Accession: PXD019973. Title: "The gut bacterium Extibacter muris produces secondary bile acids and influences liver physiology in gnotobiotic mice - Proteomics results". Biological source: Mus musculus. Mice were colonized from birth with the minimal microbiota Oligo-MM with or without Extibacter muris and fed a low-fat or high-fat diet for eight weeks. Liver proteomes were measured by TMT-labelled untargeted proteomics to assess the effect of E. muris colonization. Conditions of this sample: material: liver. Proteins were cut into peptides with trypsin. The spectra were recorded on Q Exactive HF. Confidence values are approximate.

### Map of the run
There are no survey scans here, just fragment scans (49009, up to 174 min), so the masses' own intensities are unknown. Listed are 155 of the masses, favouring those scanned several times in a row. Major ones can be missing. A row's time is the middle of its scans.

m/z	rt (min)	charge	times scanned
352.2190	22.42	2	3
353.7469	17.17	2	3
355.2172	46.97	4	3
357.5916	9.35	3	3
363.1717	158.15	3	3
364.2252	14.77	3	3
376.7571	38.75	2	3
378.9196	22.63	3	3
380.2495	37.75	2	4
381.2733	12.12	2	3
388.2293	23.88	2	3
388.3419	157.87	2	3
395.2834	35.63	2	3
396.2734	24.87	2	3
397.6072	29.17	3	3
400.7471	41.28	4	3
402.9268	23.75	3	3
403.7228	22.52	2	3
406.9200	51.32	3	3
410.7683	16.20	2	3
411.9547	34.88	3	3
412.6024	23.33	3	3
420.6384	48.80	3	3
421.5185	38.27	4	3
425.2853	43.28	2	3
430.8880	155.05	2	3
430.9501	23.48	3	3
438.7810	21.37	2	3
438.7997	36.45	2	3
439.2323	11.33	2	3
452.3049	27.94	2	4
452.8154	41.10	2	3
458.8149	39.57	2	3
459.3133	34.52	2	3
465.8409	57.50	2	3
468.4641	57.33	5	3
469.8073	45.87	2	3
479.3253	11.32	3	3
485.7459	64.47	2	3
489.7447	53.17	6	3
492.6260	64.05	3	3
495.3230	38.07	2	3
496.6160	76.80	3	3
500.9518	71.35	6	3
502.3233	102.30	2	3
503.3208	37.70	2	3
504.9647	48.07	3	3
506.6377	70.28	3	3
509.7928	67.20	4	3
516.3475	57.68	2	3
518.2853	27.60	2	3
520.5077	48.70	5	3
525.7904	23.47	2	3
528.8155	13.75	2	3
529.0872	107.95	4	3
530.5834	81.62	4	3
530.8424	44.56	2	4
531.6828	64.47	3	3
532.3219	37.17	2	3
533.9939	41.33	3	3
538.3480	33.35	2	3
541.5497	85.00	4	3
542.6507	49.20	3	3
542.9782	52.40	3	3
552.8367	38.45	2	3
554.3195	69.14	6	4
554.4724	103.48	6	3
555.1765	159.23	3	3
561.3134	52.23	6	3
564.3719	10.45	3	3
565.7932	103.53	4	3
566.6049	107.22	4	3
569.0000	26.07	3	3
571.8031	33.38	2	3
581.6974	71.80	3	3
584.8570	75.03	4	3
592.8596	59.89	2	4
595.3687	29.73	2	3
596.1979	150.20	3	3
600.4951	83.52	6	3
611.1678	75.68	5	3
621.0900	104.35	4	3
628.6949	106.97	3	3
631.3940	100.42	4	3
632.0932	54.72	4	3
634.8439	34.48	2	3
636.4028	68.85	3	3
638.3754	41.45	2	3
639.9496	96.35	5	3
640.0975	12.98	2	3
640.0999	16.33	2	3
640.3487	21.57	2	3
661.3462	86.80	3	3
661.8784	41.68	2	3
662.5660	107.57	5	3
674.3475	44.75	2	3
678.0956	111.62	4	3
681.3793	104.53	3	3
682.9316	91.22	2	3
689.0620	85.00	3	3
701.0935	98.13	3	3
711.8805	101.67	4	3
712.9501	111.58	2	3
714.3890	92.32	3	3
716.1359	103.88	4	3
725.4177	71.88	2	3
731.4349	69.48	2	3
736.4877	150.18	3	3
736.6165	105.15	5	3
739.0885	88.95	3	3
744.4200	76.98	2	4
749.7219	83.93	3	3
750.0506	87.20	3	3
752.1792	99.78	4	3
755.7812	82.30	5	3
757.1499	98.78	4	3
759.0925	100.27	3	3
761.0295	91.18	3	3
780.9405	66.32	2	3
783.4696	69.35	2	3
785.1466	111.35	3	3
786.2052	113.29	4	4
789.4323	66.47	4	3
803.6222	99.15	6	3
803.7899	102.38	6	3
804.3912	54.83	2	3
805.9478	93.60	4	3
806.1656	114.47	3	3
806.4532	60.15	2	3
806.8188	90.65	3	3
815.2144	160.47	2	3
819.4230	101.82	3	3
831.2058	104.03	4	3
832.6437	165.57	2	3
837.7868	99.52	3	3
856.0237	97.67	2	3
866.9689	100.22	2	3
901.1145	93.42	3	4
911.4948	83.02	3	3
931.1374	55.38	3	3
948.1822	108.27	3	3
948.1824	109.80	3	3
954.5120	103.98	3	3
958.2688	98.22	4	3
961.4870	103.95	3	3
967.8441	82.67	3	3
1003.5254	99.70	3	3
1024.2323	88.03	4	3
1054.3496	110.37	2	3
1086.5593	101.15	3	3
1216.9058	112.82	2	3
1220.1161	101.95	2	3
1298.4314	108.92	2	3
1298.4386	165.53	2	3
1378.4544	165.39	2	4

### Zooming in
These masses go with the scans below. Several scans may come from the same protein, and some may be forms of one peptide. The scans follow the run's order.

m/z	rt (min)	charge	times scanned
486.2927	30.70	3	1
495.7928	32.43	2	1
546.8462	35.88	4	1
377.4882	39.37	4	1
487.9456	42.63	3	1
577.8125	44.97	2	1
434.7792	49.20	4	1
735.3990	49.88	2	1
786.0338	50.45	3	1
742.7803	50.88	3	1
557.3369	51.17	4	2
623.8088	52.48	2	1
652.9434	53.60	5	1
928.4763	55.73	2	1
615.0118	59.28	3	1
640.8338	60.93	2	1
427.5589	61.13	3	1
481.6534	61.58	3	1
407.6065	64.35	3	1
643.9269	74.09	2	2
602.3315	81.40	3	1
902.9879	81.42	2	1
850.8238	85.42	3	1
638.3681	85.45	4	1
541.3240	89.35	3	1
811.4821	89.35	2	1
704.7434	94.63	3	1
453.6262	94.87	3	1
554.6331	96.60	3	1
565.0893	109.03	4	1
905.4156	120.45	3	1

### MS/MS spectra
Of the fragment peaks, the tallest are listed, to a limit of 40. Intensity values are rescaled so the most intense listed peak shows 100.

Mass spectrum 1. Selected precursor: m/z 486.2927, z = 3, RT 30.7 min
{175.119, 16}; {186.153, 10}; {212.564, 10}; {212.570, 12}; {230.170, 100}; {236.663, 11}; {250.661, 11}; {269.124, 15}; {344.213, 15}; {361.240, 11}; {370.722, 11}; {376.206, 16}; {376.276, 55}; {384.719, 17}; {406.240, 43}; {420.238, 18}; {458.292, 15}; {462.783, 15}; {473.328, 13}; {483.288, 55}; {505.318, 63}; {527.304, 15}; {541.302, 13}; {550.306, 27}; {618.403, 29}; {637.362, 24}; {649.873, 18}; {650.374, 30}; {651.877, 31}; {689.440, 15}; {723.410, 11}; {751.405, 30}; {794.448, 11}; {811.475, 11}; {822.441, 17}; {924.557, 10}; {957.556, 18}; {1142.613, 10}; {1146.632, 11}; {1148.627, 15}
Assigned peaks: [(376.276, "y1 +K[TMT6plex]"), (505.318, "y2 +E"), (618.403, "y3 +L"), (689.440, "y4 +A"), (957.556, "y7 +PGN"), (344.213, "b1 +[TMT6plex]-N"), (250.661, "b2++ +R"), (384.719, "b5++ +PGN"), (420.238, "b6++ +A"), (541.302, "b8++ +LE"), (483.288, "b2-NH3"), (637.362, "b4-NH3"), (751.405, "b5-NH3"), (376.206, "b5-NH3++"), (822.441, "b6-NH3"), (269.124, "internal PGN"), (230.170, "tag ion")]
Sequence: [TMT6plex]-NRPGNALEK[TMT6plex]
Est. probability: 0.99
Next best: none close
From: Cytochrome b-c1 complex subunit 1, mitochondrial (Uqcrc1, Q9CZ13)

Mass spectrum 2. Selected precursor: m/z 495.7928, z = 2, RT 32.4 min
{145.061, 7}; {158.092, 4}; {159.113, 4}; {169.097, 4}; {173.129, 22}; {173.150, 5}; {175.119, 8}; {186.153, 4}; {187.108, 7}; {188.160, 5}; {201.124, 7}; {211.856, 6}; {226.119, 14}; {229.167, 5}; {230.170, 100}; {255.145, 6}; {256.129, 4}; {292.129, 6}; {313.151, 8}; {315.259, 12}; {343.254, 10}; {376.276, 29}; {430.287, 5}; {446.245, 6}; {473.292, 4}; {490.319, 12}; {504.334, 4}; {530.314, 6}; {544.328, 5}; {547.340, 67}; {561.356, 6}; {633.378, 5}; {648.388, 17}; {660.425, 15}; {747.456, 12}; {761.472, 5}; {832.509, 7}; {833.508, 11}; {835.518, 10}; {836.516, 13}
Assigned peaks: [(376.276, "y1 +K[TMT6plex]"), (490.319, "y2 +N"), (547.340, "y3 +G"), (660.425, "y4 +L"), (747.456, "y5 +S"), (145.061, "b2 +GS"), (473.292, "y2-NH3"), (530.314, "y3-NH3"), (226.119, "b3-H2O"), (313.151, "b4-H2O"), (230.170, "tag ion")]
Sequence: GSVSLGNK[TMT6plex]
Est. probability: 0.99
Next best: none close
From: Sorbitol dehydrogenase (Sord, Q64442)

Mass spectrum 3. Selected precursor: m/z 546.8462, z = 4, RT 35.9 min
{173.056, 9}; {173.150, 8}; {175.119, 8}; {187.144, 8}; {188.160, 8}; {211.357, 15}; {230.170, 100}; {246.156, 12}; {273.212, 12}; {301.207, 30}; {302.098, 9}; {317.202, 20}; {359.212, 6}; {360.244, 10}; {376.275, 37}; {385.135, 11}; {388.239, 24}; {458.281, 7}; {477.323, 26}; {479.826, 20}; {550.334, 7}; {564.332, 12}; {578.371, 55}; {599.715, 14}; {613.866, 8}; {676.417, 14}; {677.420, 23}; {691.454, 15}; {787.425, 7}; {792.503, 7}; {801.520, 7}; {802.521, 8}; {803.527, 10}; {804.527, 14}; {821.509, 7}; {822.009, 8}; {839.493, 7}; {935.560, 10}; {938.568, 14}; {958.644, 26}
Assigned peaks: [(376.275, "y1 +K[TMT6plex]"), (958.644, "y4 +PQK[TMT6plex]"), (479.826, "y4++"), (599.715, "y11+++"), (317.202, "b1 +[TMT6plex]-S"), (388.239, "b2 +A"), (564.332, "b8++"), (613.866, "b9++ +V"), (360.244, "a2"), (230.170, "tag ion")]
Sequence: [TMT6plex]-SAPGGGNK[TMT6plex]VPQK[TMT6plex]K[TMT6plex]
Est. probability: 0.90
Next best: none close
From: Nucleophosmin (Npm1, Q61937)

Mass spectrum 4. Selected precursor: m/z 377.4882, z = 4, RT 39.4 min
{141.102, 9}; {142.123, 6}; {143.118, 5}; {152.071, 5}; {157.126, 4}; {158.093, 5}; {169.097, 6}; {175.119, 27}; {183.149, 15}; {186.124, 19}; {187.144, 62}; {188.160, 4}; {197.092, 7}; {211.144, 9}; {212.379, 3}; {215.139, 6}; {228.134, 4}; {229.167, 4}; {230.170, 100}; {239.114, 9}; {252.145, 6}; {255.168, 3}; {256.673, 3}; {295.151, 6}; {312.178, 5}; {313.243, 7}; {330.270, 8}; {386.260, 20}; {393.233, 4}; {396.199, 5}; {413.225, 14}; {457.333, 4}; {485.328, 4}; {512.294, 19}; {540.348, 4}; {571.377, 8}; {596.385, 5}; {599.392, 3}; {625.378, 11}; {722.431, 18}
Assigned peaks: [(175.119, "y1 +R"), (312.178, "y2 +H"), (413.225, "y3 +T"), (512.294, "y4 +V"), (625.378, "y5 +L"), (722.431, "y6 +P"), (540.348, "y7++ +K[TMT6plex]"), (215.139, "b2 +TL"), (158.093, "y1-NH3"), (295.151, "y2-NH3"), (396.199, "y3-NH3"), (187.144, "a2"), (571.377, "internal NVK[TMT6plex]"), (230.170, "tag ion")]
Sequence: TLNVK[TMT6plex]PLVTHR
Est. probability: 0.99
Next best: none close
From: Sorbitol dehydrogenase (Sord, Q64442)

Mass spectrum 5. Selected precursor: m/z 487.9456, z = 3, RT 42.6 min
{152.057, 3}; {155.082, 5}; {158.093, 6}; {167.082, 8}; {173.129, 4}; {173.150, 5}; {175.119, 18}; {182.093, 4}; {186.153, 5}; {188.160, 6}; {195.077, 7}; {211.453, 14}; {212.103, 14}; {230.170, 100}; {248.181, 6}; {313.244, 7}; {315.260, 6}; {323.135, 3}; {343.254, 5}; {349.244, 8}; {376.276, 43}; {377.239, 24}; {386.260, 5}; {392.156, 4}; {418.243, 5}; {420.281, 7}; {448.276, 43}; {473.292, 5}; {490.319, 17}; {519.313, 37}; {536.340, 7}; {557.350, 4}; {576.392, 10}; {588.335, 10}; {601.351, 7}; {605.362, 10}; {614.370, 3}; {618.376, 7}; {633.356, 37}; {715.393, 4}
Assigned peaks: [(376.276, "y1 +K[TMT6plex]"), (490.319, "y2 +N"), (618.376, "y3 +Q"), (377.239, "b1 +[TMT6plex]-F"), (448.276, "b2 +A"), (519.313, "b3 +A"), (633.356, "b4 +N"), (473.292, "y2-NH3"), (601.351, "y3-NH3"), (715.393, "y4-NH3"), (349.244, "a1"), (420.281, "a2"), (605.362, "a4"), (212.103, "internal NP"), (230.170, "tag ion")]
Sequence: [TMT6plex]-FAANPNQNK[TMT6plex]
Est. probability: 0.99
Next best: none close
From: ELAV-like protein 1 (Elavl1, P70372)

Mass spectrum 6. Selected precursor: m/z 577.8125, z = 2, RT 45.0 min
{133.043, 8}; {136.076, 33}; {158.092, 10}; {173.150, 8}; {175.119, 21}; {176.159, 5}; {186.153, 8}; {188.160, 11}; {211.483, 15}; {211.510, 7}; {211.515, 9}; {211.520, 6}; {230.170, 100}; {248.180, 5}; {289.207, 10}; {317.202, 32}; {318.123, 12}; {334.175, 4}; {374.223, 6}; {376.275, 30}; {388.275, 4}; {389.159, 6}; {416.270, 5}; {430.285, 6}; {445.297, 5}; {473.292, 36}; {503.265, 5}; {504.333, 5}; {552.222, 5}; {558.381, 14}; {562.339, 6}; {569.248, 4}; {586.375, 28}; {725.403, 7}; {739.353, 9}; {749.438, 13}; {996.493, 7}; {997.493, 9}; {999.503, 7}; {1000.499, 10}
Assigned peaks: [(175.119, "y1 +R"), (569.248, "y4 +YAC[Carbamidomethyl]"), (739.353, "y6 +GI"), (317.202, "b1 +[TMT6plex]-S"), (416.270, "b2 +V"), (473.292, "b3 +G"), (586.375, "b4 +I"), (749.438, "b5 +Y"), (158.092, "y1-NH3"), (318.123, "y2-NH3"), (389.159, "y3-NH3"), (552.222, "y4-NH3"), (289.207, "a1"), (388.275, "a2"), (445.297, "a3"), (558.381, "a4"), (334.175, "internal GIY"), (133.043, "immonium C(cam)"), (136.076, "immonium Y"), (230.170, "tag ion")]
Sequence: [TMT6plex]-SVGIYAC[Carbamidomethyl]R
Est. probability: 0.99
Next best: none close
From: Sorbitol dehydrogenase (Sord, Q64442)

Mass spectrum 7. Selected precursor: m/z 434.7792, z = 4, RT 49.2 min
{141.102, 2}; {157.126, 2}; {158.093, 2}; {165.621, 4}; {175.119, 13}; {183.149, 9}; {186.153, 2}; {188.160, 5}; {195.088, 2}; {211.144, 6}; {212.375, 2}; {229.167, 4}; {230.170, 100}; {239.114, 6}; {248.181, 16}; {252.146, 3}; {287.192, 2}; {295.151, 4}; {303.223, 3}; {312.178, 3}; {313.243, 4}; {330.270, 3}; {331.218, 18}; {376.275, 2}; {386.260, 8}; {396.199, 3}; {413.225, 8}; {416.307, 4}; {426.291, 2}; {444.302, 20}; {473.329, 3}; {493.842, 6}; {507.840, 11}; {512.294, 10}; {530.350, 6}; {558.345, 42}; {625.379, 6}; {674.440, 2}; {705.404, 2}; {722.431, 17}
Against scan 4, this peptide measures about 229.16 Da heavier. Recurring here: scan 4's y1, y2, y3, y4, y5 and y6. Moved by the same mass: that scan's b2 to 444.302.
Assigned peaks: [(175.119, "y1 +R"), (312.178, "y2 +H"), (413.225, "y3 +T"), (512.294, "y4 +V"), (625.379, "y5 +L"), (722.431, "y6 +P"), (331.218, "b1 +[TMT6plex]-T"), (444.302, "b2 +L"), (558.345, "b3 +N"), (507.840, "b5++ +VK[TMT6plex]"), (158.093, "y1-NH3"), (295.151, "y2-NH3"), (396.199, "y3-NH3"), (705.404, "y6-NH3"), (426.291, "b2-H2O"), (303.223, "a1"), (416.307, "a2"), (530.350, "a3"), (183.149, "internal PL-CO"), (211.144, "internal PL"), (239.114, "internal TH"), (230.170, "tag ion")]
Sequence: [TMT6plex]-TLNVK[TMT6plex]PLVTHR
Est. probability: 0.99
Next best: none close
From: Sorbitol dehydrogenase (Sord, Q64442)

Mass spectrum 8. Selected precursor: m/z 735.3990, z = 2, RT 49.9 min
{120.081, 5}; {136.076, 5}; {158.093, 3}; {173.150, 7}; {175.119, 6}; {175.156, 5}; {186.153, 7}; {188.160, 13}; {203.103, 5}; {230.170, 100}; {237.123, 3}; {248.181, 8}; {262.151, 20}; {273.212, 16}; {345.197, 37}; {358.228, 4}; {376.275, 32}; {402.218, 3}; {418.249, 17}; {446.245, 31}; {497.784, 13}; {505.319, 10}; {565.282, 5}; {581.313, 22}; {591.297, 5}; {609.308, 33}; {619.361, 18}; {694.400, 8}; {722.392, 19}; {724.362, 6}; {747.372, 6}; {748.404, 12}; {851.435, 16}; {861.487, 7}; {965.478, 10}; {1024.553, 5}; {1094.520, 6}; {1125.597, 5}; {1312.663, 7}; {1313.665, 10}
Assigned peaks: [(376.275, "y1 +K[TMT6plex]"), (505.319, "y2 +E"), (619.361, "y3 +N"), (748.404, "y4 +E"), (861.487, "y5 +L"), (1024.553, "y6 +Y"), (1125.597, "y7 +T"), (345.197, "b1 +[TMT6plex]-D"), (446.245, "b2 +T"), (609.308, "b3 +Y"), (722.392, "b4 +L"), (851.435, "b5 +E"), (965.478, "b6 +N"), (1094.520, "b7 +E"), (591.297, "b3-H2O"), (418.249, "a2"), (581.313, "a3"), (694.400, "a4"), (136.076, "immonium Y"), (230.170, "tag ion")]
Sequence: [TMT6plex]-DTYLENEK[TMT6plex]
Est. probability: 0.99
Next best: none close
From: Dolichyl-diphosphooligosaccharide--protein glycosyltransferase subunit 1 (Rpn1, Q91YQ5)

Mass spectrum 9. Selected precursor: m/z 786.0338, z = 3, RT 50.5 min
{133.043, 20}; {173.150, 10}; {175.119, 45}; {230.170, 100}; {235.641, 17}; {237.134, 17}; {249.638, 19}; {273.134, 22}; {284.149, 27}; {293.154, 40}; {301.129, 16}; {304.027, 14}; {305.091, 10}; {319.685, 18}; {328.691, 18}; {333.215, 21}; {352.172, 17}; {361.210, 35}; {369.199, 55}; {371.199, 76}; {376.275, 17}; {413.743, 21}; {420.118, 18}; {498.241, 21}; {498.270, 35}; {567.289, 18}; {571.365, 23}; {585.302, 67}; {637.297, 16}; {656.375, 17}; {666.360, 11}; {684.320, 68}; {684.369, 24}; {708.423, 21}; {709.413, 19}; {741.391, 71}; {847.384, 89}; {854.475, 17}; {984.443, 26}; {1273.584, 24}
Assigned peaks: [(175.119, "y1 +R"), (369.199, "y3 +HG"), (498.241, "y4 +E"), (684.320, "y5 +W"), (847.384, "y6 +Y"), (984.443, "y7 +H"), (361.210, "b1 +[TMT6plex]-M"), (498.270, "b2 +H"), (249.638, "b2++"), (585.302, "b3 +S"), (293.154, "b3++"), (684.369, "b4 +V"), (741.391, "b5 +G"), (371.199, "b5++"), (854.475, "b6 +I"), (1273.584, "b10"), (637.297, "b10++"), (352.172, "y3-NH3"), (567.289, "b3-H2O"), (284.149, "b3-H2O++"), (666.360, "b4-H2O"), (333.215, "a1"), (656.375, "a4"), (237.134, "internal VH"), (273.134, "internal HY-CO"), (301.129, "internal HY"), (305.091, "internal C[Carbamidomethyl]GS"), (420.118, "internal C[Carbamidomethyl]GSD"), (133.043, "immonium C(cam)"), (230.170, "tag ion")]
Sequence: [TMT6plex]-MHSVGIC[Carbamidomethyl]GSDVHYWEHGR
Est. probability: 0.99
Next best: none close
From: Sorbitol dehydrogenase (Sord, Q64442)

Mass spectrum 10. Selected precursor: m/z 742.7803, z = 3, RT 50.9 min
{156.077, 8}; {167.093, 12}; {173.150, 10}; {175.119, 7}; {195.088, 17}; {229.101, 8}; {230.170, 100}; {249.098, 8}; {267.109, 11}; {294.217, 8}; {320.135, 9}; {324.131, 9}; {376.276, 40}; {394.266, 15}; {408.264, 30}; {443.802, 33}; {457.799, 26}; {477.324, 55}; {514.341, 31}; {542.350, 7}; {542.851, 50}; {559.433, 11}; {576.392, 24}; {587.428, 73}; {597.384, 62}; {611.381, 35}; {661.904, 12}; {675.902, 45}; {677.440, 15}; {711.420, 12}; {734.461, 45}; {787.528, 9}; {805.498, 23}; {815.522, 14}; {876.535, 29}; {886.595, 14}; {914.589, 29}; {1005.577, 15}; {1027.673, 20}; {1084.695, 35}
Assigned peaks: [(376.276, "y1 +K[TMT6plex]"), (477.324, "y2 +T"), (576.392, "y3 +V"), (677.440, "y4 +T"), (734.461, "y5 +G"), (805.498, "y6 +A"), (876.535, "y7 +A"), (1005.577, "y8 +E"), (587.428, "b1 +[TMT6plex]-K[TMT6plex]"), (294.217, "b1++"), (815.522, "b3 +PM"), (408.264, "b3++"), (914.589, "b4 +V"), (457.799, "b4++"), (1027.673, "b5 +L"), (514.341, "b5++"), (1084.695, "b6 +G"), (542.851, "b6++"), (611.381, "b7++ +H"), (675.902, "b8++ +E"), (711.420, "b9++ +A"), (559.433, "a1"), (787.528, "a3"), (886.595, "a4"), (167.093, "internal GH-CO"), (195.088, "internal GH"), (229.101, "internal PM"), (249.098, "internal HE-H2O"), (267.109, "internal HE"), (324.131, "internal GHE"), (230.170, "tag ion")]
Sequence: [TMT6plex]-K[TMT6plex]PMVLGHEAAGTVTK[TMT6plex]
Est. probability: 0.99
Next best: none close
From: Sorbitol dehydrogenase (Sord, Q64442)

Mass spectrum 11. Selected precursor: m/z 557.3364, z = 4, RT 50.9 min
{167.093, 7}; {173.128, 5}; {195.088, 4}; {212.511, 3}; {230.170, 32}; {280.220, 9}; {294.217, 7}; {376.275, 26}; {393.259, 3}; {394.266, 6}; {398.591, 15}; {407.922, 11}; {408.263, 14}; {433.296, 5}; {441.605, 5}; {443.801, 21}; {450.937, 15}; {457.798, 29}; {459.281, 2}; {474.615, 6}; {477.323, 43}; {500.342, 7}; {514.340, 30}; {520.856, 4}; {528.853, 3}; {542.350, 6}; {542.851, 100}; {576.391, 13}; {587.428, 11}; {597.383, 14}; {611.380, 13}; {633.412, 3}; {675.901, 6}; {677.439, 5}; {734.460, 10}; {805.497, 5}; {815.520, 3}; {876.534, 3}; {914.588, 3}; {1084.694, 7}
Same neutral mass as scan 10, at another charge and at about the same time. Recurring here: that scan's b8++, y1, y2, y3, y4, y5, y6 and y7.
Assigned peaks: [(376.275, "y1 +K[TMT6plex]"), (477.323, "y2 +T"), (576.391, "y3 +V"), (677.439, "y4 +T"), (734.460, "y5 +G"), (805.497, "y6 +A"), (876.534, "y7 +A"), (587.428, "b1 +[TMT6plex]-K[TMT6plex]"), (294.217, "b1++"), (815.520, "b3 +PM"), (408.263, "b3++"), (914.588, "b4 +V"), (457.798, "b4++"), (514.340, "b5++ +L"), (1084.694, "b6 +G"), (542.851, "b6++"), (611.380, "b7++ +H"), (407.922, "b7+++"), (675.901, "b8++ +E"), (450.937, "b8+++"), (474.615, "b9+++ +A"), (167.093, "internal GH-CO"), (195.088, "internal GH"), (230.170, "tag ion")]
Sequence: [TMT6plex]-K[TMT6plex]PMVLGHEAAGTVTK[TMT6plex]
Est. probability: 0.99
Next best: none close
From: Sorbitol dehydrogenase (Sord, Q64442)

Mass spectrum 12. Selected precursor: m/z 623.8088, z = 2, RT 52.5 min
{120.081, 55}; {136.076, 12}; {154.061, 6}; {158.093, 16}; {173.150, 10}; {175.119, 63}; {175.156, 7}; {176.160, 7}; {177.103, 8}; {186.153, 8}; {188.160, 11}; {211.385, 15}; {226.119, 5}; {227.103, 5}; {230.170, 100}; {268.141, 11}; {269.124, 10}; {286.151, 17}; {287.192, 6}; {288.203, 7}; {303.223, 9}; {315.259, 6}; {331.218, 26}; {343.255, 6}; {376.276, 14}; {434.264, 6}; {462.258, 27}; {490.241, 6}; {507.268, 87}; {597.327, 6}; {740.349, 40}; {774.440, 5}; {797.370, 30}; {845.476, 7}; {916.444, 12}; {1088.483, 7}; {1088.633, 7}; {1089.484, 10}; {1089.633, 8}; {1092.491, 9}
Assigned peaks: [(175.119, "y1 +R"), (507.268, "y4 +GFQ"), (331.218, "b1 +[TMT6plex]-T"), (462.258, "b2 +M"), (740.349, "b4 +YD"), (797.370, "b5 +G"), (158.093, "y1-NH3"), (286.151, "y2-NH3"), (490.241, "y4-NH3"), (303.223, "a1"), (434.264, "a2"), (597.327, "a3"), (120.081, "immonium F"), (136.076, "immonium Y"), (230.170, "tag ion")]
Sequence: [TMT6plex]-TMYDGFQR
Est. probability: 0.99
Next best: none close
From: Long-chain-fatty-acid--CoA ligase 1 (Acsl1, P41216)

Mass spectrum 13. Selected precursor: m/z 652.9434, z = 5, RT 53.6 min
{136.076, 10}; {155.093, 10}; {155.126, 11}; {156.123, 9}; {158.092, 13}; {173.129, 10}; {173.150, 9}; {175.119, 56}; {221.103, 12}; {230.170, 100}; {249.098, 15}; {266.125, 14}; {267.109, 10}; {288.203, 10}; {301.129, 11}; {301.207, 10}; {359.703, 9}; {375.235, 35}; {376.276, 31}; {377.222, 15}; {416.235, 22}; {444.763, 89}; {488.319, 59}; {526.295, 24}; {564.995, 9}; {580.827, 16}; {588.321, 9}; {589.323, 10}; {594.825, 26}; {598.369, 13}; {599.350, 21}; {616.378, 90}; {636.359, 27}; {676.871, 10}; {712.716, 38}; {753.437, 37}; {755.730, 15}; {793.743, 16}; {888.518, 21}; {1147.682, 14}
Assigned peaks: [(175.119, "y1 +R"), (288.203, "y2 +L"), (375.235, "y3 +S"), (488.319, "y4 +L"), (616.378, "y5 +Q"), (753.437, "y6 +H"), (377.222, "y6++"), (301.207, "b1 +[TMT6plex]-A"), (416.235, "b2 +D"), (888.518, "b4 +K[TMT6plex]D"), (444.763, "b4++"), (526.295, "b5++ +Y"), (594.825, "b6++ +H"), (564.995, "b8+++ +FK[TMT6plex]"), (636.359, "b10+++ +VD"), (712.716, "b12+++ +ND"), (755.730, "b13+++ +E"), (793.743, "b14+++ +N"), (158.092, "y1-NH3"), (598.369, "y5-H2O"), (599.350, "y5-NH3"), (249.098, "internal EH-H2O"), (266.125, "internal HQ"), (267.109, "internal EH"), (301.129, "internal YH"), (588.321, "internal DK[TMT6plex]D"), (136.076, "immonium Y"), (230.170, "tag ion")]
Sequence: [TMT6plex]-ADK[TMT6plex]DYHFK[TMT6plex]VDNDENEHQLSLR
Est. probability: 0.99
Next best: none close
From: Nucleophosmin (Npm1, Q61937)

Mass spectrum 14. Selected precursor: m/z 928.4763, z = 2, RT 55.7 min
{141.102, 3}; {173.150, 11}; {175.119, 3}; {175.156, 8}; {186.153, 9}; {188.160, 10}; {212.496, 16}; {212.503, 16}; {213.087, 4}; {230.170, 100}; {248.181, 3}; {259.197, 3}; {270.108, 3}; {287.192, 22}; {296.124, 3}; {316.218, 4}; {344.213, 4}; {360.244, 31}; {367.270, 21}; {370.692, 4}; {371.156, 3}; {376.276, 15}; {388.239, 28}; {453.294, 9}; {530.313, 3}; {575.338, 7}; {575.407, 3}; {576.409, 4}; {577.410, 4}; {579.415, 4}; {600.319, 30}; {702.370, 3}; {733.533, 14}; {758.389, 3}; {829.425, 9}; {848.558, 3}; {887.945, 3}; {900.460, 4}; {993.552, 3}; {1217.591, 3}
Assigned peaks: none made
Sequence: unknown

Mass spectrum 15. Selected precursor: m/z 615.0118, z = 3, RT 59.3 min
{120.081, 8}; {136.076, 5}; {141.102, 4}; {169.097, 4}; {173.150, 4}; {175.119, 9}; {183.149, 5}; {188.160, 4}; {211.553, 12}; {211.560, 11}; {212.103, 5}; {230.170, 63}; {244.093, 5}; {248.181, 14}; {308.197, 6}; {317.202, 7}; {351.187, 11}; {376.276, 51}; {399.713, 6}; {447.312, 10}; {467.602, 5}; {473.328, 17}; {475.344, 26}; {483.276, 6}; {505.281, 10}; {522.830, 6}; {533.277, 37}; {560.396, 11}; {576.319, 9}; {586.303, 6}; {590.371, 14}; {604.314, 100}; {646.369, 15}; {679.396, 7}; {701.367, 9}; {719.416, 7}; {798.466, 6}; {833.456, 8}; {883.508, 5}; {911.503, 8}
Assigned peaks: [(376.276, "y1 +K[TMT6plex]"), (475.344, "y2 +V"), (590.371, "y3 +D"), (719.416, "y4 +E"), (833.456, "y5 +N"), (317.202, "b1 +[TMT6plex]-S"), (533.277, "b3 +SE"), (604.314, "b4 +A"), (701.367, "b5 +P"), (911.503, "b7 +PL"), (586.303, "b4-H2O"), (505.281, "a3"), (576.319, "a4"), (883.508, "a7"), (141.102, "internal AP-CO"), (169.097, "internal AP"), (244.093, "internal NE"), (308.197, "internal PPL"), (230.170, "tag ion")]
Sequence: [TMT6plex]-SSEAPPLVNEDVK[TMT6plex]
Est. probability: 0.99
Next best: none close
From: Dolichyl-diphosphooligosaccharide--protein glycosyltransferase subunit 1 (Rpn1, Q91YQ5)

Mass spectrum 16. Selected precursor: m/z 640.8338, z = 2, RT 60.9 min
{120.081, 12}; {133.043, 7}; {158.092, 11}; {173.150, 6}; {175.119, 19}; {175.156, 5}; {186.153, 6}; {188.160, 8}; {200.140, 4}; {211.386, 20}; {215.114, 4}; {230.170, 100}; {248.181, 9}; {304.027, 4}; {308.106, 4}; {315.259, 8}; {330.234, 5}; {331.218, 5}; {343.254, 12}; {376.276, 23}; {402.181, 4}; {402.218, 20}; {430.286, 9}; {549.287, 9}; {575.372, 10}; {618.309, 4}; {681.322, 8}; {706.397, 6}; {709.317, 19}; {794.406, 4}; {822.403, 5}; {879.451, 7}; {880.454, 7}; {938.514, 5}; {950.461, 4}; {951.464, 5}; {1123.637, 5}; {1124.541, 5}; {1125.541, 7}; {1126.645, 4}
Assigned peaks: [(175.119, "y1 +R"), (879.451, "y7"), (402.218, "b2 +[TMT6plex]-GD"), (549.287, "b3 +F"), (709.317, "b4 +C[Carbamidomethyl]"), (822.403, "b5 +I"), (950.461, "b6 +Q"), (158.092, "y1-NH3"), (215.114, "y2-NH3"), (681.322, "a4"), (794.406, "a5"), (402.181, "internal C[Carbamidomethyl]IQ"), (120.081, "immonium F"), (133.043, "immonium C(cam)"), (230.170, "tag ion"), (880.454, "y7 M+1"), (951.464, "b6 M+1")]
Sequence: [TMT6plex]-GDFC[Carbamidomethyl]IQVGR
Est. probability: 0.99
Next best: none close
From: Nucleoside diphosphate kinase A (Nme1, P15532) (or a close relative)

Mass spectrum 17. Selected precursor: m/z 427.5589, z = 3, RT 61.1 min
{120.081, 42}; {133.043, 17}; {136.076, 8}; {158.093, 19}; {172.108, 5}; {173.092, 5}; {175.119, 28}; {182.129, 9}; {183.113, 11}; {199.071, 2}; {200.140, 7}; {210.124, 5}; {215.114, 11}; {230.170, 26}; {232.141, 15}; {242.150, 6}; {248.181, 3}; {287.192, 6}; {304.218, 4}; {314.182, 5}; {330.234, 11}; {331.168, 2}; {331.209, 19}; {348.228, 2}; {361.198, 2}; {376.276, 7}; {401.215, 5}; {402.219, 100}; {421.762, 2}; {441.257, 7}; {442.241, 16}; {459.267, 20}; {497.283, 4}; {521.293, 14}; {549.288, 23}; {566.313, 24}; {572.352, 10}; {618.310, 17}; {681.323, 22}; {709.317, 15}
The same neutral mass as scan 16, at another charge and at about the same time. Shared peaks include that scan's b2, b3, b4 and y1.
Assigned peaks: [(175.119, "y1 +R"), (232.141, "y2 +G"), (331.209, "y3 +V"), (459.267, "y4 +Q"), (572.352, "y5 +I"), (287.192, "b1 +[TMT6plex]-G"), (402.219, "b2 +D"), (549.288, "b3 +F"), (709.317, "b4 +C[Carbamidomethyl]"), (158.093, "y1-NH3"), (215.114, "y2-NH3"), (314.182, "y3-NH3"), (441.257, "y4-H2O"), (442.241, "y4-NH3"), (521.293, "a3"), (681.323, "a4"), (242.150, "internal IQ"), (120.081, "immonium F"), (133.043, "immonium C(cam)"), (230.170, "tag ion")]
Sequence: [TMT6plex]-GDFC[Carbamidomethyl]IQVGR
Est. probability: 0.99
Next best: none close
From: Nucleoside diphosphate kinase A (Nme1, P15532) (or a close relative)

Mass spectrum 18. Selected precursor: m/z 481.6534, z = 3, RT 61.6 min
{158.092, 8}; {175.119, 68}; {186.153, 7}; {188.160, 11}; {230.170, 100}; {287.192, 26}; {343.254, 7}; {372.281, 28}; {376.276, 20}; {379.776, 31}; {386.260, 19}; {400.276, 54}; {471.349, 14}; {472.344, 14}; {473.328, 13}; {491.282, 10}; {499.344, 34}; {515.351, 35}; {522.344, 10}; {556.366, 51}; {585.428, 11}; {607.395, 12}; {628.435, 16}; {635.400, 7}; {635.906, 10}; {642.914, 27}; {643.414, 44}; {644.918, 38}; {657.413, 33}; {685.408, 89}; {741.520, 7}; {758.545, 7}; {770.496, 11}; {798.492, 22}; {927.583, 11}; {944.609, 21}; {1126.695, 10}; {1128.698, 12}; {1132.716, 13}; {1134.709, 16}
Assigned peaks: [(175.119, "y1 +R"), (758.545, "y4 +IIK[TMT6plex]"), (379.776, "y4++"), (944.609, "y6 +GE"), (522.344, "y7++ +V"), (386.260, "y8+++ +L"), (287.192, "b1 +[TMT6plex]-G"), (400.276, "b2 +L"), (499.344, "b3 +V"), (556.366, "b4 +G"), (685.408, "b5 +E"), (798.492, "b6 +I"), (158.092, "y1-NH3"), (515.351, "y2-NH3"), (628.435, "y3-NH3"), (741.520, "y4-NH3"), (927.583, "y6-NH3"), (372.281, "a2"), (471.349, "a3"), (657.413, "a5"), (770.496, "a6"), (230.170, "tag ion")]
Sequence: [TMT6plex]-GLVGEIIK[TMT6plex]R
Est. probability: 0.99
Next best: none close
From: Nucleoside diphosphate kinase A (Nme1, P15532) (or a close relative)

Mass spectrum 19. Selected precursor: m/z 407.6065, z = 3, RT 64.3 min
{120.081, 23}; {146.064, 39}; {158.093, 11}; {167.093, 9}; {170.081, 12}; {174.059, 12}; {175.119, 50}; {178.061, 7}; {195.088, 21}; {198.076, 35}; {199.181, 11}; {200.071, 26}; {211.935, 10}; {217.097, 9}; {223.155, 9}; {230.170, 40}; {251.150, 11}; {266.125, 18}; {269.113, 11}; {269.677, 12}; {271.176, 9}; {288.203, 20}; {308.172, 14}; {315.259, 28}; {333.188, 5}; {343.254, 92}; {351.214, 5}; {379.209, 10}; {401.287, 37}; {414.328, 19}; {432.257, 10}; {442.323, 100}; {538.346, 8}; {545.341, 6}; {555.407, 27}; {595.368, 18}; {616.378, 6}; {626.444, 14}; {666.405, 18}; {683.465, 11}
Assigned peaks: [(175.119, "y1 +R"), (288.203, "y2 +L"), (401.287, "y3 +L"), (538.346, "y4 +H"), (269.677, "y4++"), (595.368, "y5 +G"), (666.405, "y6 +A"), (343.254, "b1 +[TMT6plex]-L"), (442.323, "b2 +V"), (555.407, "b3 +I"), (626.444, "b4 +A"), (683.465, "b5 +G"), (158.093, "y1-NH3"), (271.176, "y2-NH3"), (315.259, "a1"), (414.328, "a2"), (167.093, "internal GH-CO"), (195.088, "internal GH"), (223.155, "internal HL-CO"), (251.150, "internal HL"), (266.125, "internal AGH"), (308.172, "internal GHL"), (379.209, "internal IAGH"), (230.170, "tag ion")]
Sequence: [TMT6plex]-LVIAGHLLR
Est. probability: 0.99
Next best: none close
From: Short-chain specific acyl-CoA dehydrogenase, mitochondrial (Acads, Q07417)

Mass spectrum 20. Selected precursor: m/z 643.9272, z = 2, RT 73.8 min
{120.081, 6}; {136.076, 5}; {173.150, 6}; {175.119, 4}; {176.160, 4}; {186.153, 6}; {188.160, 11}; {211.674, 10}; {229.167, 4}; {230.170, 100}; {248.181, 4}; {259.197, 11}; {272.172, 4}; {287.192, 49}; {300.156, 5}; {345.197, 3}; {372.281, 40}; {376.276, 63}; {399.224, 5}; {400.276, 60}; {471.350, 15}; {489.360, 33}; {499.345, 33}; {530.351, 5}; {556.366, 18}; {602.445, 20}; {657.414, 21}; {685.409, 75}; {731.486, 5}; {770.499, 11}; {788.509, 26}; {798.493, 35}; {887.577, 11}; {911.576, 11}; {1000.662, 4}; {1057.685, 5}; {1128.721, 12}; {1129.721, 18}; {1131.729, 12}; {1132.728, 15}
Compared with scan 18, this peptide measures about 156.10 Da lighter. Shared peaks include scan 18's b1, b2, b3, b4, b5 and b6. Shifted by that mass: that scan's y4 to 602.445 (y3 here), y6 to 788.509 (y5 here).
Assigned peaks: [(376.276, "y1 +K[TMT6plex]"), (489.360, "y2 +I"), (602.445, "y3 +I"), (731.486, "y4 +E"), (788.509, "y5 +G"), (887.577, "y6 +V"), (1000.662, "y7 +L"), (287.192, "b1 +[TMT6plex]-G"), (400.276, "b2 +L"), (499.345, "b3 +V"), (556.366, "b4 +G"), (685.409, "b5 +E"), (798.493, "b6 +I"), (911.576, "b7 +I"), (770.499, "y5-H2O"), (259.197, "a1"), (372.281, "a2"), (471.350, "a3"), (657.414, "a5"), (300.156, "internal GEI"), (399.224, "internal LVGE"), (230.170, "tag ion")]
Sequence: [TMT6plex]-GLVGEIIK[TMT6plex]
Est. probability: 0.99
Next best: none close
From: Nucleoside diphosphate kinase A (Nme1, P15532) (or a close relative)

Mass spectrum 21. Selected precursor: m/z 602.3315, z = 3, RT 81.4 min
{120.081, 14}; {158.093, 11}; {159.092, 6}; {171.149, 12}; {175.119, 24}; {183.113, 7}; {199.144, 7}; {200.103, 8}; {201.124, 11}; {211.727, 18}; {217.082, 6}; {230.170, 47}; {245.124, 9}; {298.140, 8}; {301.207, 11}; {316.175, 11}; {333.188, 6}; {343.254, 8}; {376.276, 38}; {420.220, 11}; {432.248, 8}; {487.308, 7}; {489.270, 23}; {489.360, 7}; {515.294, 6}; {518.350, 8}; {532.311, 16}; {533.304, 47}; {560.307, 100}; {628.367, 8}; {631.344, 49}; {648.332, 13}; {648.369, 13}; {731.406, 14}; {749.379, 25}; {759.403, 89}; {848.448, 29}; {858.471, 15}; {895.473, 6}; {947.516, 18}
Assigned peaks: [(175.119, "y1 +R"), (333.188, "y3 +AS"), (420.220, "y4 +S"), (533.304, "y5 +L"), (648.332, "y6 +D"), (749.379, "y7 +T"), (848.448, "y8 +V"), (947.516, "y9 +V"), (301.207, "b1 +[TMT6plex]-A"), (432.248, "b2 +M"), (489.270, "b3 +G"), (560.307, "b4 +A"), (631.344, "b5 +A"), (759.403, "b6 +Q"), (858.471, "b7 +V"), (158.093, "y1-NH3"), (245.124, "y2-NH3"), (515.294, "y5-H2O"), (532.311, "a4"), (731.406, "a6"), (171.149, "internal VV-CO"), (183.113, "internal VT-H2O"), (199.144, "internal VV"), (200.103, "internal AQ"), (201.124, "internal VT"), (217.082, "internal TD"), (230.170, "tag ion")]
Sequence: [TMT6plex]-AMGAAQVVVTDLSASR
Est. probability: 0.99
Next best: none close
From: Sorbitol dehydrogenase (Sord, Q64442)

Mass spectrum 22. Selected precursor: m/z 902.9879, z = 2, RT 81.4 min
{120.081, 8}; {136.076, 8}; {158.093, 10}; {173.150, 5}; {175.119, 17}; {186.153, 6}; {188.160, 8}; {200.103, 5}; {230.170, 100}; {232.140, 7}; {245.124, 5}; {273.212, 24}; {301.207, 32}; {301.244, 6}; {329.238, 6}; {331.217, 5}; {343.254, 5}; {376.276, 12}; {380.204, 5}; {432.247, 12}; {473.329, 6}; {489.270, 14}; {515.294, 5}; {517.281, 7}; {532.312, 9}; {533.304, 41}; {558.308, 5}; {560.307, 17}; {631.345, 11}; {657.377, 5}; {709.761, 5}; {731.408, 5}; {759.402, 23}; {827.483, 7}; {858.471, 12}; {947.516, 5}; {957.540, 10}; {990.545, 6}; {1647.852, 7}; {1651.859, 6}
The same neutral mass as scan 21, in a different charge state and at about the same time. Recurring here: that scan's b3, b4, b5, b6, b7, y1, y5 and y9.
Assigned peaks: [(175.119, "y1 +R"), (533.304, "y5"), (947.516, "y9"), (301.207, "b1 +[TMT6plex]-A"), (432.247, "b2 +M"), (489.270, "b3 +G"), (560.307, "b4 +A"), (631.345, "b5 +A"), (759.402, "b6 +Q"), (858.471, "b7 +V"), (957.540, "b8 +V"), (158.093, "y1-NH3"), (245.124, "y2-NH3"), (515.294, "y5-H2O"), (273.212, "a1"), (532.312, "a4"), (731.408, "a6"), (200.103, "internal AQ"), (230.170, "tag ion")]
Sequence: [TMT6plex]-AMGAAQVVVTDLSASR
Est. probability: 0.90
Next best: none close
From: Sorbitol dehydrogenase (Sord, Q64442)

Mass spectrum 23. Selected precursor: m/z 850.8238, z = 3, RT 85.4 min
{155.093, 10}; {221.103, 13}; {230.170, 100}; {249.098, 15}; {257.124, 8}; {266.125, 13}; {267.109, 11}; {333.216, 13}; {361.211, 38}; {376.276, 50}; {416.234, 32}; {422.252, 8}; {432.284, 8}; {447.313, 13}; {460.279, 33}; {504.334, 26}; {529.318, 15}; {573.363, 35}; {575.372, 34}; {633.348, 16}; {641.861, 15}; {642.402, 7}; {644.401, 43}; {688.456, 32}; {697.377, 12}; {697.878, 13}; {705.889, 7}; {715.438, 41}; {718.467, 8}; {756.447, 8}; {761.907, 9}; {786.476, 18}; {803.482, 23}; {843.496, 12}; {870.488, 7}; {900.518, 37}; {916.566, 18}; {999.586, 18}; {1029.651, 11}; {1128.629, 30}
Assigned peaks: [(376.276, "y1 +K[TMT6plex]"), (504.334, "y2 +Q"), (575.372, "y3 +A"), (688.456, "y4 +L"), (803.482, "y5 +D"), (916.566, "y6 +L"), (1029.651, "y7 +L"), (361.211, "b1 +[TMT6plex]-M"), (460.279, "b2 +V"), (573.363, "b3 +L"), (644.401, "b4 +A"), (715.438, "b5 +A"), (786.476, "b6 +A"), (843.496, "b7 +G"), (900.518, "b8 +G"), (999.586, "b9 +V"), (1128.629, "b10 +E"), (633.348, "b11++ +H"), (697.377, "b12++ +Q"), (333.216, "a1"), (432.284, "a2"), (249.098, "internal EH-H2O"), (257.124, "internal QQ"), (266.125, "internal HQ"), (267.109, "internal EH"), (230.170, "tag ion"), (697.878, "b12++ M+1")]
Sequence: [TMT6plex]-MVLAAAGGVEHQQLLDLAQK[TMT6plex]
Est. probability: 0.99
Next best: none close
From: Cytochrome b-c1 complex subunit 1, mitochondrial (Uqcrc1, Q9CZ13)
Apparently also in the isolation window: [TMT6plex]-ADLINNLGTIAK[TMT6plex], 2+, precursor 851.02. Ions: b2 416.234, y2 447.313, b3 529.318, b4 642.402, y5 718.467, b5 756.447, b6 870.488

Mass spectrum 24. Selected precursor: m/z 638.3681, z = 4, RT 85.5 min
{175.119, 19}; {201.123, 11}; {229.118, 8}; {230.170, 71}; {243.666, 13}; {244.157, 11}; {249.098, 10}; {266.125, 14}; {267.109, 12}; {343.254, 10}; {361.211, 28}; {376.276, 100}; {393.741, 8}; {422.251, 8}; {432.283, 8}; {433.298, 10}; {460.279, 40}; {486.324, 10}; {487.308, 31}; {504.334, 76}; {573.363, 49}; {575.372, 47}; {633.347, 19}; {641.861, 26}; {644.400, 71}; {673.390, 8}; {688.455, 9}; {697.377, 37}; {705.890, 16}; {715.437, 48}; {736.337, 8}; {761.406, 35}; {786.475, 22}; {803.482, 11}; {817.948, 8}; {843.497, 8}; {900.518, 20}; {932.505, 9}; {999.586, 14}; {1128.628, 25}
Same neutral mass as scan 23, at another charge and at about the same time. Shared peaks include scan 23's b10, b11++, b12++, y1, y2, y3, y4 and y5.
Assigned peaks: [(376.276, "y1 +K[TMT6plex]"), (504.334, "y2 +Q"), (575.372, "y3 +A"), (688.455, "y4 +L"), (803.482, "y5 +D"), (361.211, "b1 +[TMT6plex]-M"), (460.279, "b2 +V"), (573.363, "b3 +L"), (644.400, "b4 +A"), (715.437, "b5 +A"), (786.475, "b6 +A"), (843.497, "b7 +G"), (900.518, "b8 +G"), (999.586, "b9 +V"), (1128.628, "b10 +E"), (633.347, "b11++ +H"), (697.377, "b12++ +Q"), (761.406, "b13++ +Q"), (817.948, "b14++ +L"), (486.324, "y2-H2O"), (487.308, "y2-NH3"), (244.157, "y2-NH3++"), (432.283, "a2"), (201.123, "internal VE-CO"), (229.118, "internal VE"), (249.098, "internal EH-H2O"), (266.125, "internal HQ"), (267.109, "internal EH"), (230.170, "tag ion")]
Sequence: [TMT6plex]-MVLAAAGGVEHQQLLDLAQK[TMT6plex]
Est. probability: 0.99
Next best: none close
From: Cytochrome b-c1 complex subunit 1, mitochondrial (Uqcrc1, Q9CZ13)

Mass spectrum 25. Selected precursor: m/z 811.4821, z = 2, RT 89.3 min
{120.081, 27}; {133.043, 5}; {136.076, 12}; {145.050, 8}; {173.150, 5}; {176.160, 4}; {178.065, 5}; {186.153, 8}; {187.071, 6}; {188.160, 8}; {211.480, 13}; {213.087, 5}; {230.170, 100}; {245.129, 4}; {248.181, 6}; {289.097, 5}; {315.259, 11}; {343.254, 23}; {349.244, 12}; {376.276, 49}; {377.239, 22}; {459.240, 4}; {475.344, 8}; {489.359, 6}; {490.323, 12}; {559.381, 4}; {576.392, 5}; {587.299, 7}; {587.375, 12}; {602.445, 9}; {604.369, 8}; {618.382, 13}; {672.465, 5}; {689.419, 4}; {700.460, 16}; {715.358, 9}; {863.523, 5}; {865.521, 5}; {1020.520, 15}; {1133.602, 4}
Assigned peaks: [(376.276, "y1 +K[TMT6plex]"), (489.359, "y2 +L"), (602.445, "y3 +L"), (377.239, "b1 +[TMT6plex]-F"), (490.323, "b2 +L"), (618.382, "b3 +Q"), (689.419, "b4 +A"), (1020.520, "b7 +SED"), (1133.602, "b8 +L"), (349.244, "a1"), (120.081, "immonium F"), (230.170, "tag ion")]
Sequence: [TMT6plex]-FLQASEDLLK[TMT6plex]
Est. probability: 0.99
Next best: none close
From: Nucleoside diphosphate kinase A (Nme1, P15532)
Apparently also in the isolation window: [TMT6plex]-DGGQQFTEEFQTLNPMK[TMT6plex], 3+, precursor 810.08. Ions: b3 459.240, b4 587.299, y3 604.369, b5 715.358

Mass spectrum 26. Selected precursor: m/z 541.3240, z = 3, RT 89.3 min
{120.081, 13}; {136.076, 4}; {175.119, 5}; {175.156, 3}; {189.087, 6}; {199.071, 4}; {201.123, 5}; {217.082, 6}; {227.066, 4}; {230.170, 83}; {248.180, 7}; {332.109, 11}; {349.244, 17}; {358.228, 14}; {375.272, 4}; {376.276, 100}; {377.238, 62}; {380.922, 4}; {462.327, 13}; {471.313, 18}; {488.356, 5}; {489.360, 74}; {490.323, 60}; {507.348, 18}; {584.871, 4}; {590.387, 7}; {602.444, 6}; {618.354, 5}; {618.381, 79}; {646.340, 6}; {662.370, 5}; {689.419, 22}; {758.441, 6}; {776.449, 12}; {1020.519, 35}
The same neutral mass as scan 25, in a different charge state and at about the same time. Recurring here: that scan's b1, b2, b3, b4, b7, y1, y2 and y3.
Assigned peaks: [(376.276, "y1 +K[TMT6plex]"), (489.360, "y2 +L"), (602.444, "y3 +L"), (377.238, "b1 +[TMT6plex]-F"), (490.323, "b2 +L"), (618.381, "b3 +Q"), (689.419, "b4 +A"), (776.449, "b5 +S"), (1020.519, "b7 +ED"), (758.441, "b5-H2O"), (349.244, "a1"), (462.327, "a2"), (590.387, "a3"), (189.087, "internal SE-CO"), (199.071, "internal SE-H2O"), (217.082, "internal SE"), (332.109, "internal SED"), (120.081, "immonium F"), (230.170, "tag ion")]
Sequence: [TMT6plex]-FLQASEDLLK[TMT6plex]
Est. probability: 0.99
Next best: none close
From: Nucleoside diphosphate kinase A (Nme1, P15532)

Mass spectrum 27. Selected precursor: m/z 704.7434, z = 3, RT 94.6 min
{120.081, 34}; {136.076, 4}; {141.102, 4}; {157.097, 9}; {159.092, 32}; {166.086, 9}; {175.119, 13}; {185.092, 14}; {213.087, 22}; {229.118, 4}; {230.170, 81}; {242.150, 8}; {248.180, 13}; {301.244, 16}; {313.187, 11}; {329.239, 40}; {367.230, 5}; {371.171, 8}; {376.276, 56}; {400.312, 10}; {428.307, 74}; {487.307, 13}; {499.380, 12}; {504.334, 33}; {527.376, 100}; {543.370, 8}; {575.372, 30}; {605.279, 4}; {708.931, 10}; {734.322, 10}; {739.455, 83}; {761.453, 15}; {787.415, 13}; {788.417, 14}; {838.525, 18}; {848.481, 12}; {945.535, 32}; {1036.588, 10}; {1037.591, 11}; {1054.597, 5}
Assigned peaks: [(376.276, "y1 +K[TMT6plex]"), (504.334, "y2 +Q"), (575.372, "y3 +A"), (761.453, "y4 +W"), (848.481, "y5 +S"), (945.535, "y6 +P"), (329.239, "b1 +[TMT6plex]-V"), (428.307, "b2 +V"), (527.376, "b3 +V"), (739.455, "b5 +PD"), (838.525, "b6 +V"), (1054.597, "b8 +ES"), (487.307, "y2-NH3"), (1036.588, "b8-H2O"), (301.244, "a1"), (400.312, "a2"), (499.380, "a3"), (157.097, "internal PS-CO"), (185.092, "internal PS"), (213.087, "internal PD"), (229.118, "internal VE"), (371.171, "internal PSW"), (159.092, "immonium W"), (230.170, "tag ion"), (1037.591, "b8-H2O M+1")]
Sequence: [TMT6plex]-VVVPDVESLPSWAQK[TMT6plex]
Est. probability: 0.99
Next best: none close
From: Long-chain-fatty-acid--CoA ligase 1 (Acsl1, P41216)

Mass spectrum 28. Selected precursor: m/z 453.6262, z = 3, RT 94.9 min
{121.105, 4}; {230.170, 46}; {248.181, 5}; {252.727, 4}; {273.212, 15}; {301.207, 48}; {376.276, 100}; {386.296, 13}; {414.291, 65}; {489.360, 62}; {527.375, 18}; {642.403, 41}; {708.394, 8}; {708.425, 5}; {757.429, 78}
Assigned peaks: [(376.276, "y1 +K[TMT6plex]"), (489.360, "y2 +L"), (301.207, "b1 +[TMT6plex]-A"), (414.291, "b2 +I"), (527.375, "b3 +L"), (642.403, "b4 +D"), (757.429, "b5 +D"), (273.212, "a1"), (386.296, "a2"), (230.170, "tag ion")]
Sequence: [TMT6plex]-AILDDLLK[TMT6plex]
Est. probability: 0.99
Next best: none close
From: Long-chain-fatty-acid--CoA ligase 1 (Acsl1, P41216)

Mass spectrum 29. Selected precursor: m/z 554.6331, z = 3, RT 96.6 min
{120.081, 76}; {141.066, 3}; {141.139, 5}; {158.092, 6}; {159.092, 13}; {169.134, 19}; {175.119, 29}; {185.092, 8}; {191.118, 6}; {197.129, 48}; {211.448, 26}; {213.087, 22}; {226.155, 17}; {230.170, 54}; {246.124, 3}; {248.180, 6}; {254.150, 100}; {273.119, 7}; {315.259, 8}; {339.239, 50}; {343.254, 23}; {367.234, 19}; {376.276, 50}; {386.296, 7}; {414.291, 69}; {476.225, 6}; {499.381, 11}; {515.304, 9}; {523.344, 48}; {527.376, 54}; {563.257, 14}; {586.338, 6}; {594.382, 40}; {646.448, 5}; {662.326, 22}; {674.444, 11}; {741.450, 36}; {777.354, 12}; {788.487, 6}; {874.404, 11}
Assigned peaks: [(175.119, "y1 +R"), (476.225, "y3 +WD"), (563.257, "y4 +S"), (662.326, "y5 +V"), (777.354, "y6 +D"), (874.404, "y7 +P"), (343.254, "b1 +[TMT6plex]-L"), (414.291, "b2 +A"), (527.376, "b3 +L"), (674.444, "b4 +F"), (788.487, "b5 +N"), (158.092, "y1-NH3"), (273.119, "y2-NH3"), (315.259, "a1"), (386.296, "a2"), (499.381, "a3"), (646.448, "a4"), (185.092, "internal PD-CO"), (213.087, "internal PD"), (120.081, "immonium F"), (159.092, "immonium W"), (230.170, "tag ion")]
Sequence: [TMT6plex]-LALFNPDVSWDR
Est. probability: 0.99
Next best: none close
From: Cytochrome c oxidase subunit NDUFA4 (Ndufa4, Q62425)

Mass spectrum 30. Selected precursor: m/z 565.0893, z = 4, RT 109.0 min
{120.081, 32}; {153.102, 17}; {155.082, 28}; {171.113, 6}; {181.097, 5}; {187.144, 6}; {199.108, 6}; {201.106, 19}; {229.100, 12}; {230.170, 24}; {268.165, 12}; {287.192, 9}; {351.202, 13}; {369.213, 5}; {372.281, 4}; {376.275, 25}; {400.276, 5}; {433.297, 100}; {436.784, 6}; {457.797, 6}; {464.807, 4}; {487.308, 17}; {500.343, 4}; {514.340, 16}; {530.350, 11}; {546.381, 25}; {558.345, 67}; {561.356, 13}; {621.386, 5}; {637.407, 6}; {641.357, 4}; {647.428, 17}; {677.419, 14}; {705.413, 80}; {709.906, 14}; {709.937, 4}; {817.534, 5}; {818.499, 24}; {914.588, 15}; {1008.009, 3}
Assigned peaks: [(376.275, "y1 +K[TMT6plex]"), (433.297, "y2 +G"), (546.381, "y3 +L"), (647.428, "y4 +T"), (817.534, "y6 +GL"), (914.588, "y7 +P"), (457.797, "y7++"), (287.192, "b1 +[TMT6plex]-G"), (400.276, "b2 +I"), (487.308, "b3 +S"), (558.345, "b4 +A"), (705.413, "b5 +F"), (818.499, "b6 +L"), (372.281, "a2"), (530.350, "a4"), (677.419, "a5"), (155.082, "internal PG"), (171.113, "internal GL"), (181.097, "internal PT-H2O"), (199.108, "internal PT"), (201.106, "internal PM-CO"), (229.100, "internal PM"), (268.165, "internal PGL"), (369.213, "internal TPGL"), (120.081, "immonium F"), (230.170, "tag ion")]
Sequence: [TMT6plex]-GISAFLVPMPTPGLTLGK[TMT6plex]
Est. probability: 0.99
Next best: none close
From: Short-chain specific acyl-CoA dehydrogenase, mitochondrial (Acads, Q07417)

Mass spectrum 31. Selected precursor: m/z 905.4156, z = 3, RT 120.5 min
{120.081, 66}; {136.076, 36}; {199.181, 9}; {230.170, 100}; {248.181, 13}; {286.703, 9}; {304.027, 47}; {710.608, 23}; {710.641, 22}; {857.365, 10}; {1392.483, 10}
Assigned peaks: none made
Sequence: no confident match

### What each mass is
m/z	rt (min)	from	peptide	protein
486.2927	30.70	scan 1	[TMT6plex]-NRPGNALEK[TMT6plex]	Uqcrc1
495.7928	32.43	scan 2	GSVSLGNK[TMT6plex]	Sord
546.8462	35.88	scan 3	[TMT6plex]-SAPGGGNK[TMT6plex]VPQK[TMT6plex]K[TMT6plex]	Npm1
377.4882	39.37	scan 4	TLNVK[TMT6plex]PLVTHR	Sord
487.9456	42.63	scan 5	[TMT6plex]-FAANPNQNK[TMT6plex]	Elavl1
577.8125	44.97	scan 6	[TMT6plex]-SVGIYAC[Carbamidomethyl]R	Sord
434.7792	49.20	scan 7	[TMT6plex]-TLNVK[TMT6plex]PLVTHR	Sord
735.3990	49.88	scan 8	[TMT6plex]-DTYLENEK[TMT6plex]	Rpn1
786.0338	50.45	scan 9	[TMT6plex]-MHSVGIC[Carbamidomethyl]GSDVHYWEHGR	Sord
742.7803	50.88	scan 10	[TMT6plex]-K[TMT6plex]PMVLGHEAAGTVTK[TMT6plex]	Sord
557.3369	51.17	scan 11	[TMT6plex]-K[TMT6plex]PMVLGHEAAGTVTK[TMT6plex]	Sord
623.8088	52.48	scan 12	[TMT6plex]-TMYDGFQR	Acsl1
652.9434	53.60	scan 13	[TMT6plex]-ADK[TMT6plex]DYHFK[TMT6plex]VDNDENEHQLSLR	Npm1
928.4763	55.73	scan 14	unlabelled	-
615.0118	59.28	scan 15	[TMT6plex]-SSEAPPLVNEDVK[TMT6plex]	Rpn1
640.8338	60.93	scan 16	[TMT6plex]-GDFC[Carbamidomethyl]IQVGR	Nme1 (or a close relative)
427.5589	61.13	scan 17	[TMT6plex]-GDFC[Carbamidomethyl]IQVGR	Nme1 (or a close relative)
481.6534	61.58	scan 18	[TMT6plex]-GLVGEIIK[TMT6plex]R	Nme1 (or a close relative)
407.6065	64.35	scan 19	[TMT6plex]-LVIAGHLLR	Acads
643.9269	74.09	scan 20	[TMT6plex]-GLVGEIIK[TMT6plex]	Nme1 (or a close relative)
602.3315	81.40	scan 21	[TMT6plex]-AMGAAQVVVTDLSASR	Sord
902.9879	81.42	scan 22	[TMT6plex]-AMGAAQVVVTDLSASR	Sord
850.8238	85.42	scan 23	[TMT6plex]-MVLAAAGGVEHQQLLDLAQK[TMT6plex]	Uqcrc1
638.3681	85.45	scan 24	[TMT6plex]-MVLAAAGGVEHQQLLDLAQK[TMT6plex]	Uqcrc1
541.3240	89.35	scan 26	[TMT6plex]-FLQASEDLLK[TMT6plex]	Nme1
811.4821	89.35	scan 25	[TMT6plex]-FLQASEDLLK[TMT6plex]	Nme1
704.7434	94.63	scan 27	[TMT6plex]-VVVPDVESLPSWAQK[TMT6plex]	Acsl1
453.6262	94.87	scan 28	[TMT6plex]-AILDDLLK[TMT6plex]	Acsl1
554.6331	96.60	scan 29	[TMT6plex]-LALFNPDVSWDR	Ndufa4
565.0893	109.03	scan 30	[TMT6plex]-GISAFLVPMPTPGLTLGK[TMT6plex]	Acads
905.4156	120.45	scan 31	unlabelled	-

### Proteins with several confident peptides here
- Scans 1, 23 and 24: 2 peptides of Cytochrome b-c1 complex subunit 1, mitochondrial (Uqcrc1, Q9CZ13). These scans cover residues 103-111 and 229-248 of its 480 residues.
- Scans 2, 4, 6, 7, 9, 10, 11, 21 and 22: 6 peptides of Sorbitol dehydrogenase (Sord, Q64442). These scans cover residues 39-56, 64-78, 159-166, 168-175, 194-209 and 315-325 of its 357 residues.
- Scans 3 and 13: 2 peptides of Nucleophosmin (Npm1, Q61937). These scans cover residues 25-45 and 143-155 of its 292 residues.
- Scans 8 and 15: 2 peptides of Dolichyl-diphosphooligosaccharide--protein glycosyltransferase subunit 1 (Rpn1, Q91YQ5). These scans cover residues 26-38 and 581-588 of its 608 residues.
- Scans 12, 27 and 28: 3 peptides of Long-chain-fatty-acid--CoA ligase 1 (Acsl1, P41216). These scans cover residues 92-99, 601-615 and 634-641 of its 699 residues.
- Scans 16, 17, 18, 20, 25 and 26: 4 peptides of Nucleoside diphosphate kinase A (Nme1, P15532). These scans cover residues 19-27, 40-49 and 106-114 of its 152 residues. 3 of the peptides could also come from a close relative.
- Scans 19 and 30: 2 peptides of Short-chain specific acyl-CoA dehydrogenase, mitochondrial (Acads, Q07417). These scans cover residues 209-226 and 400-408 of its 412 residues.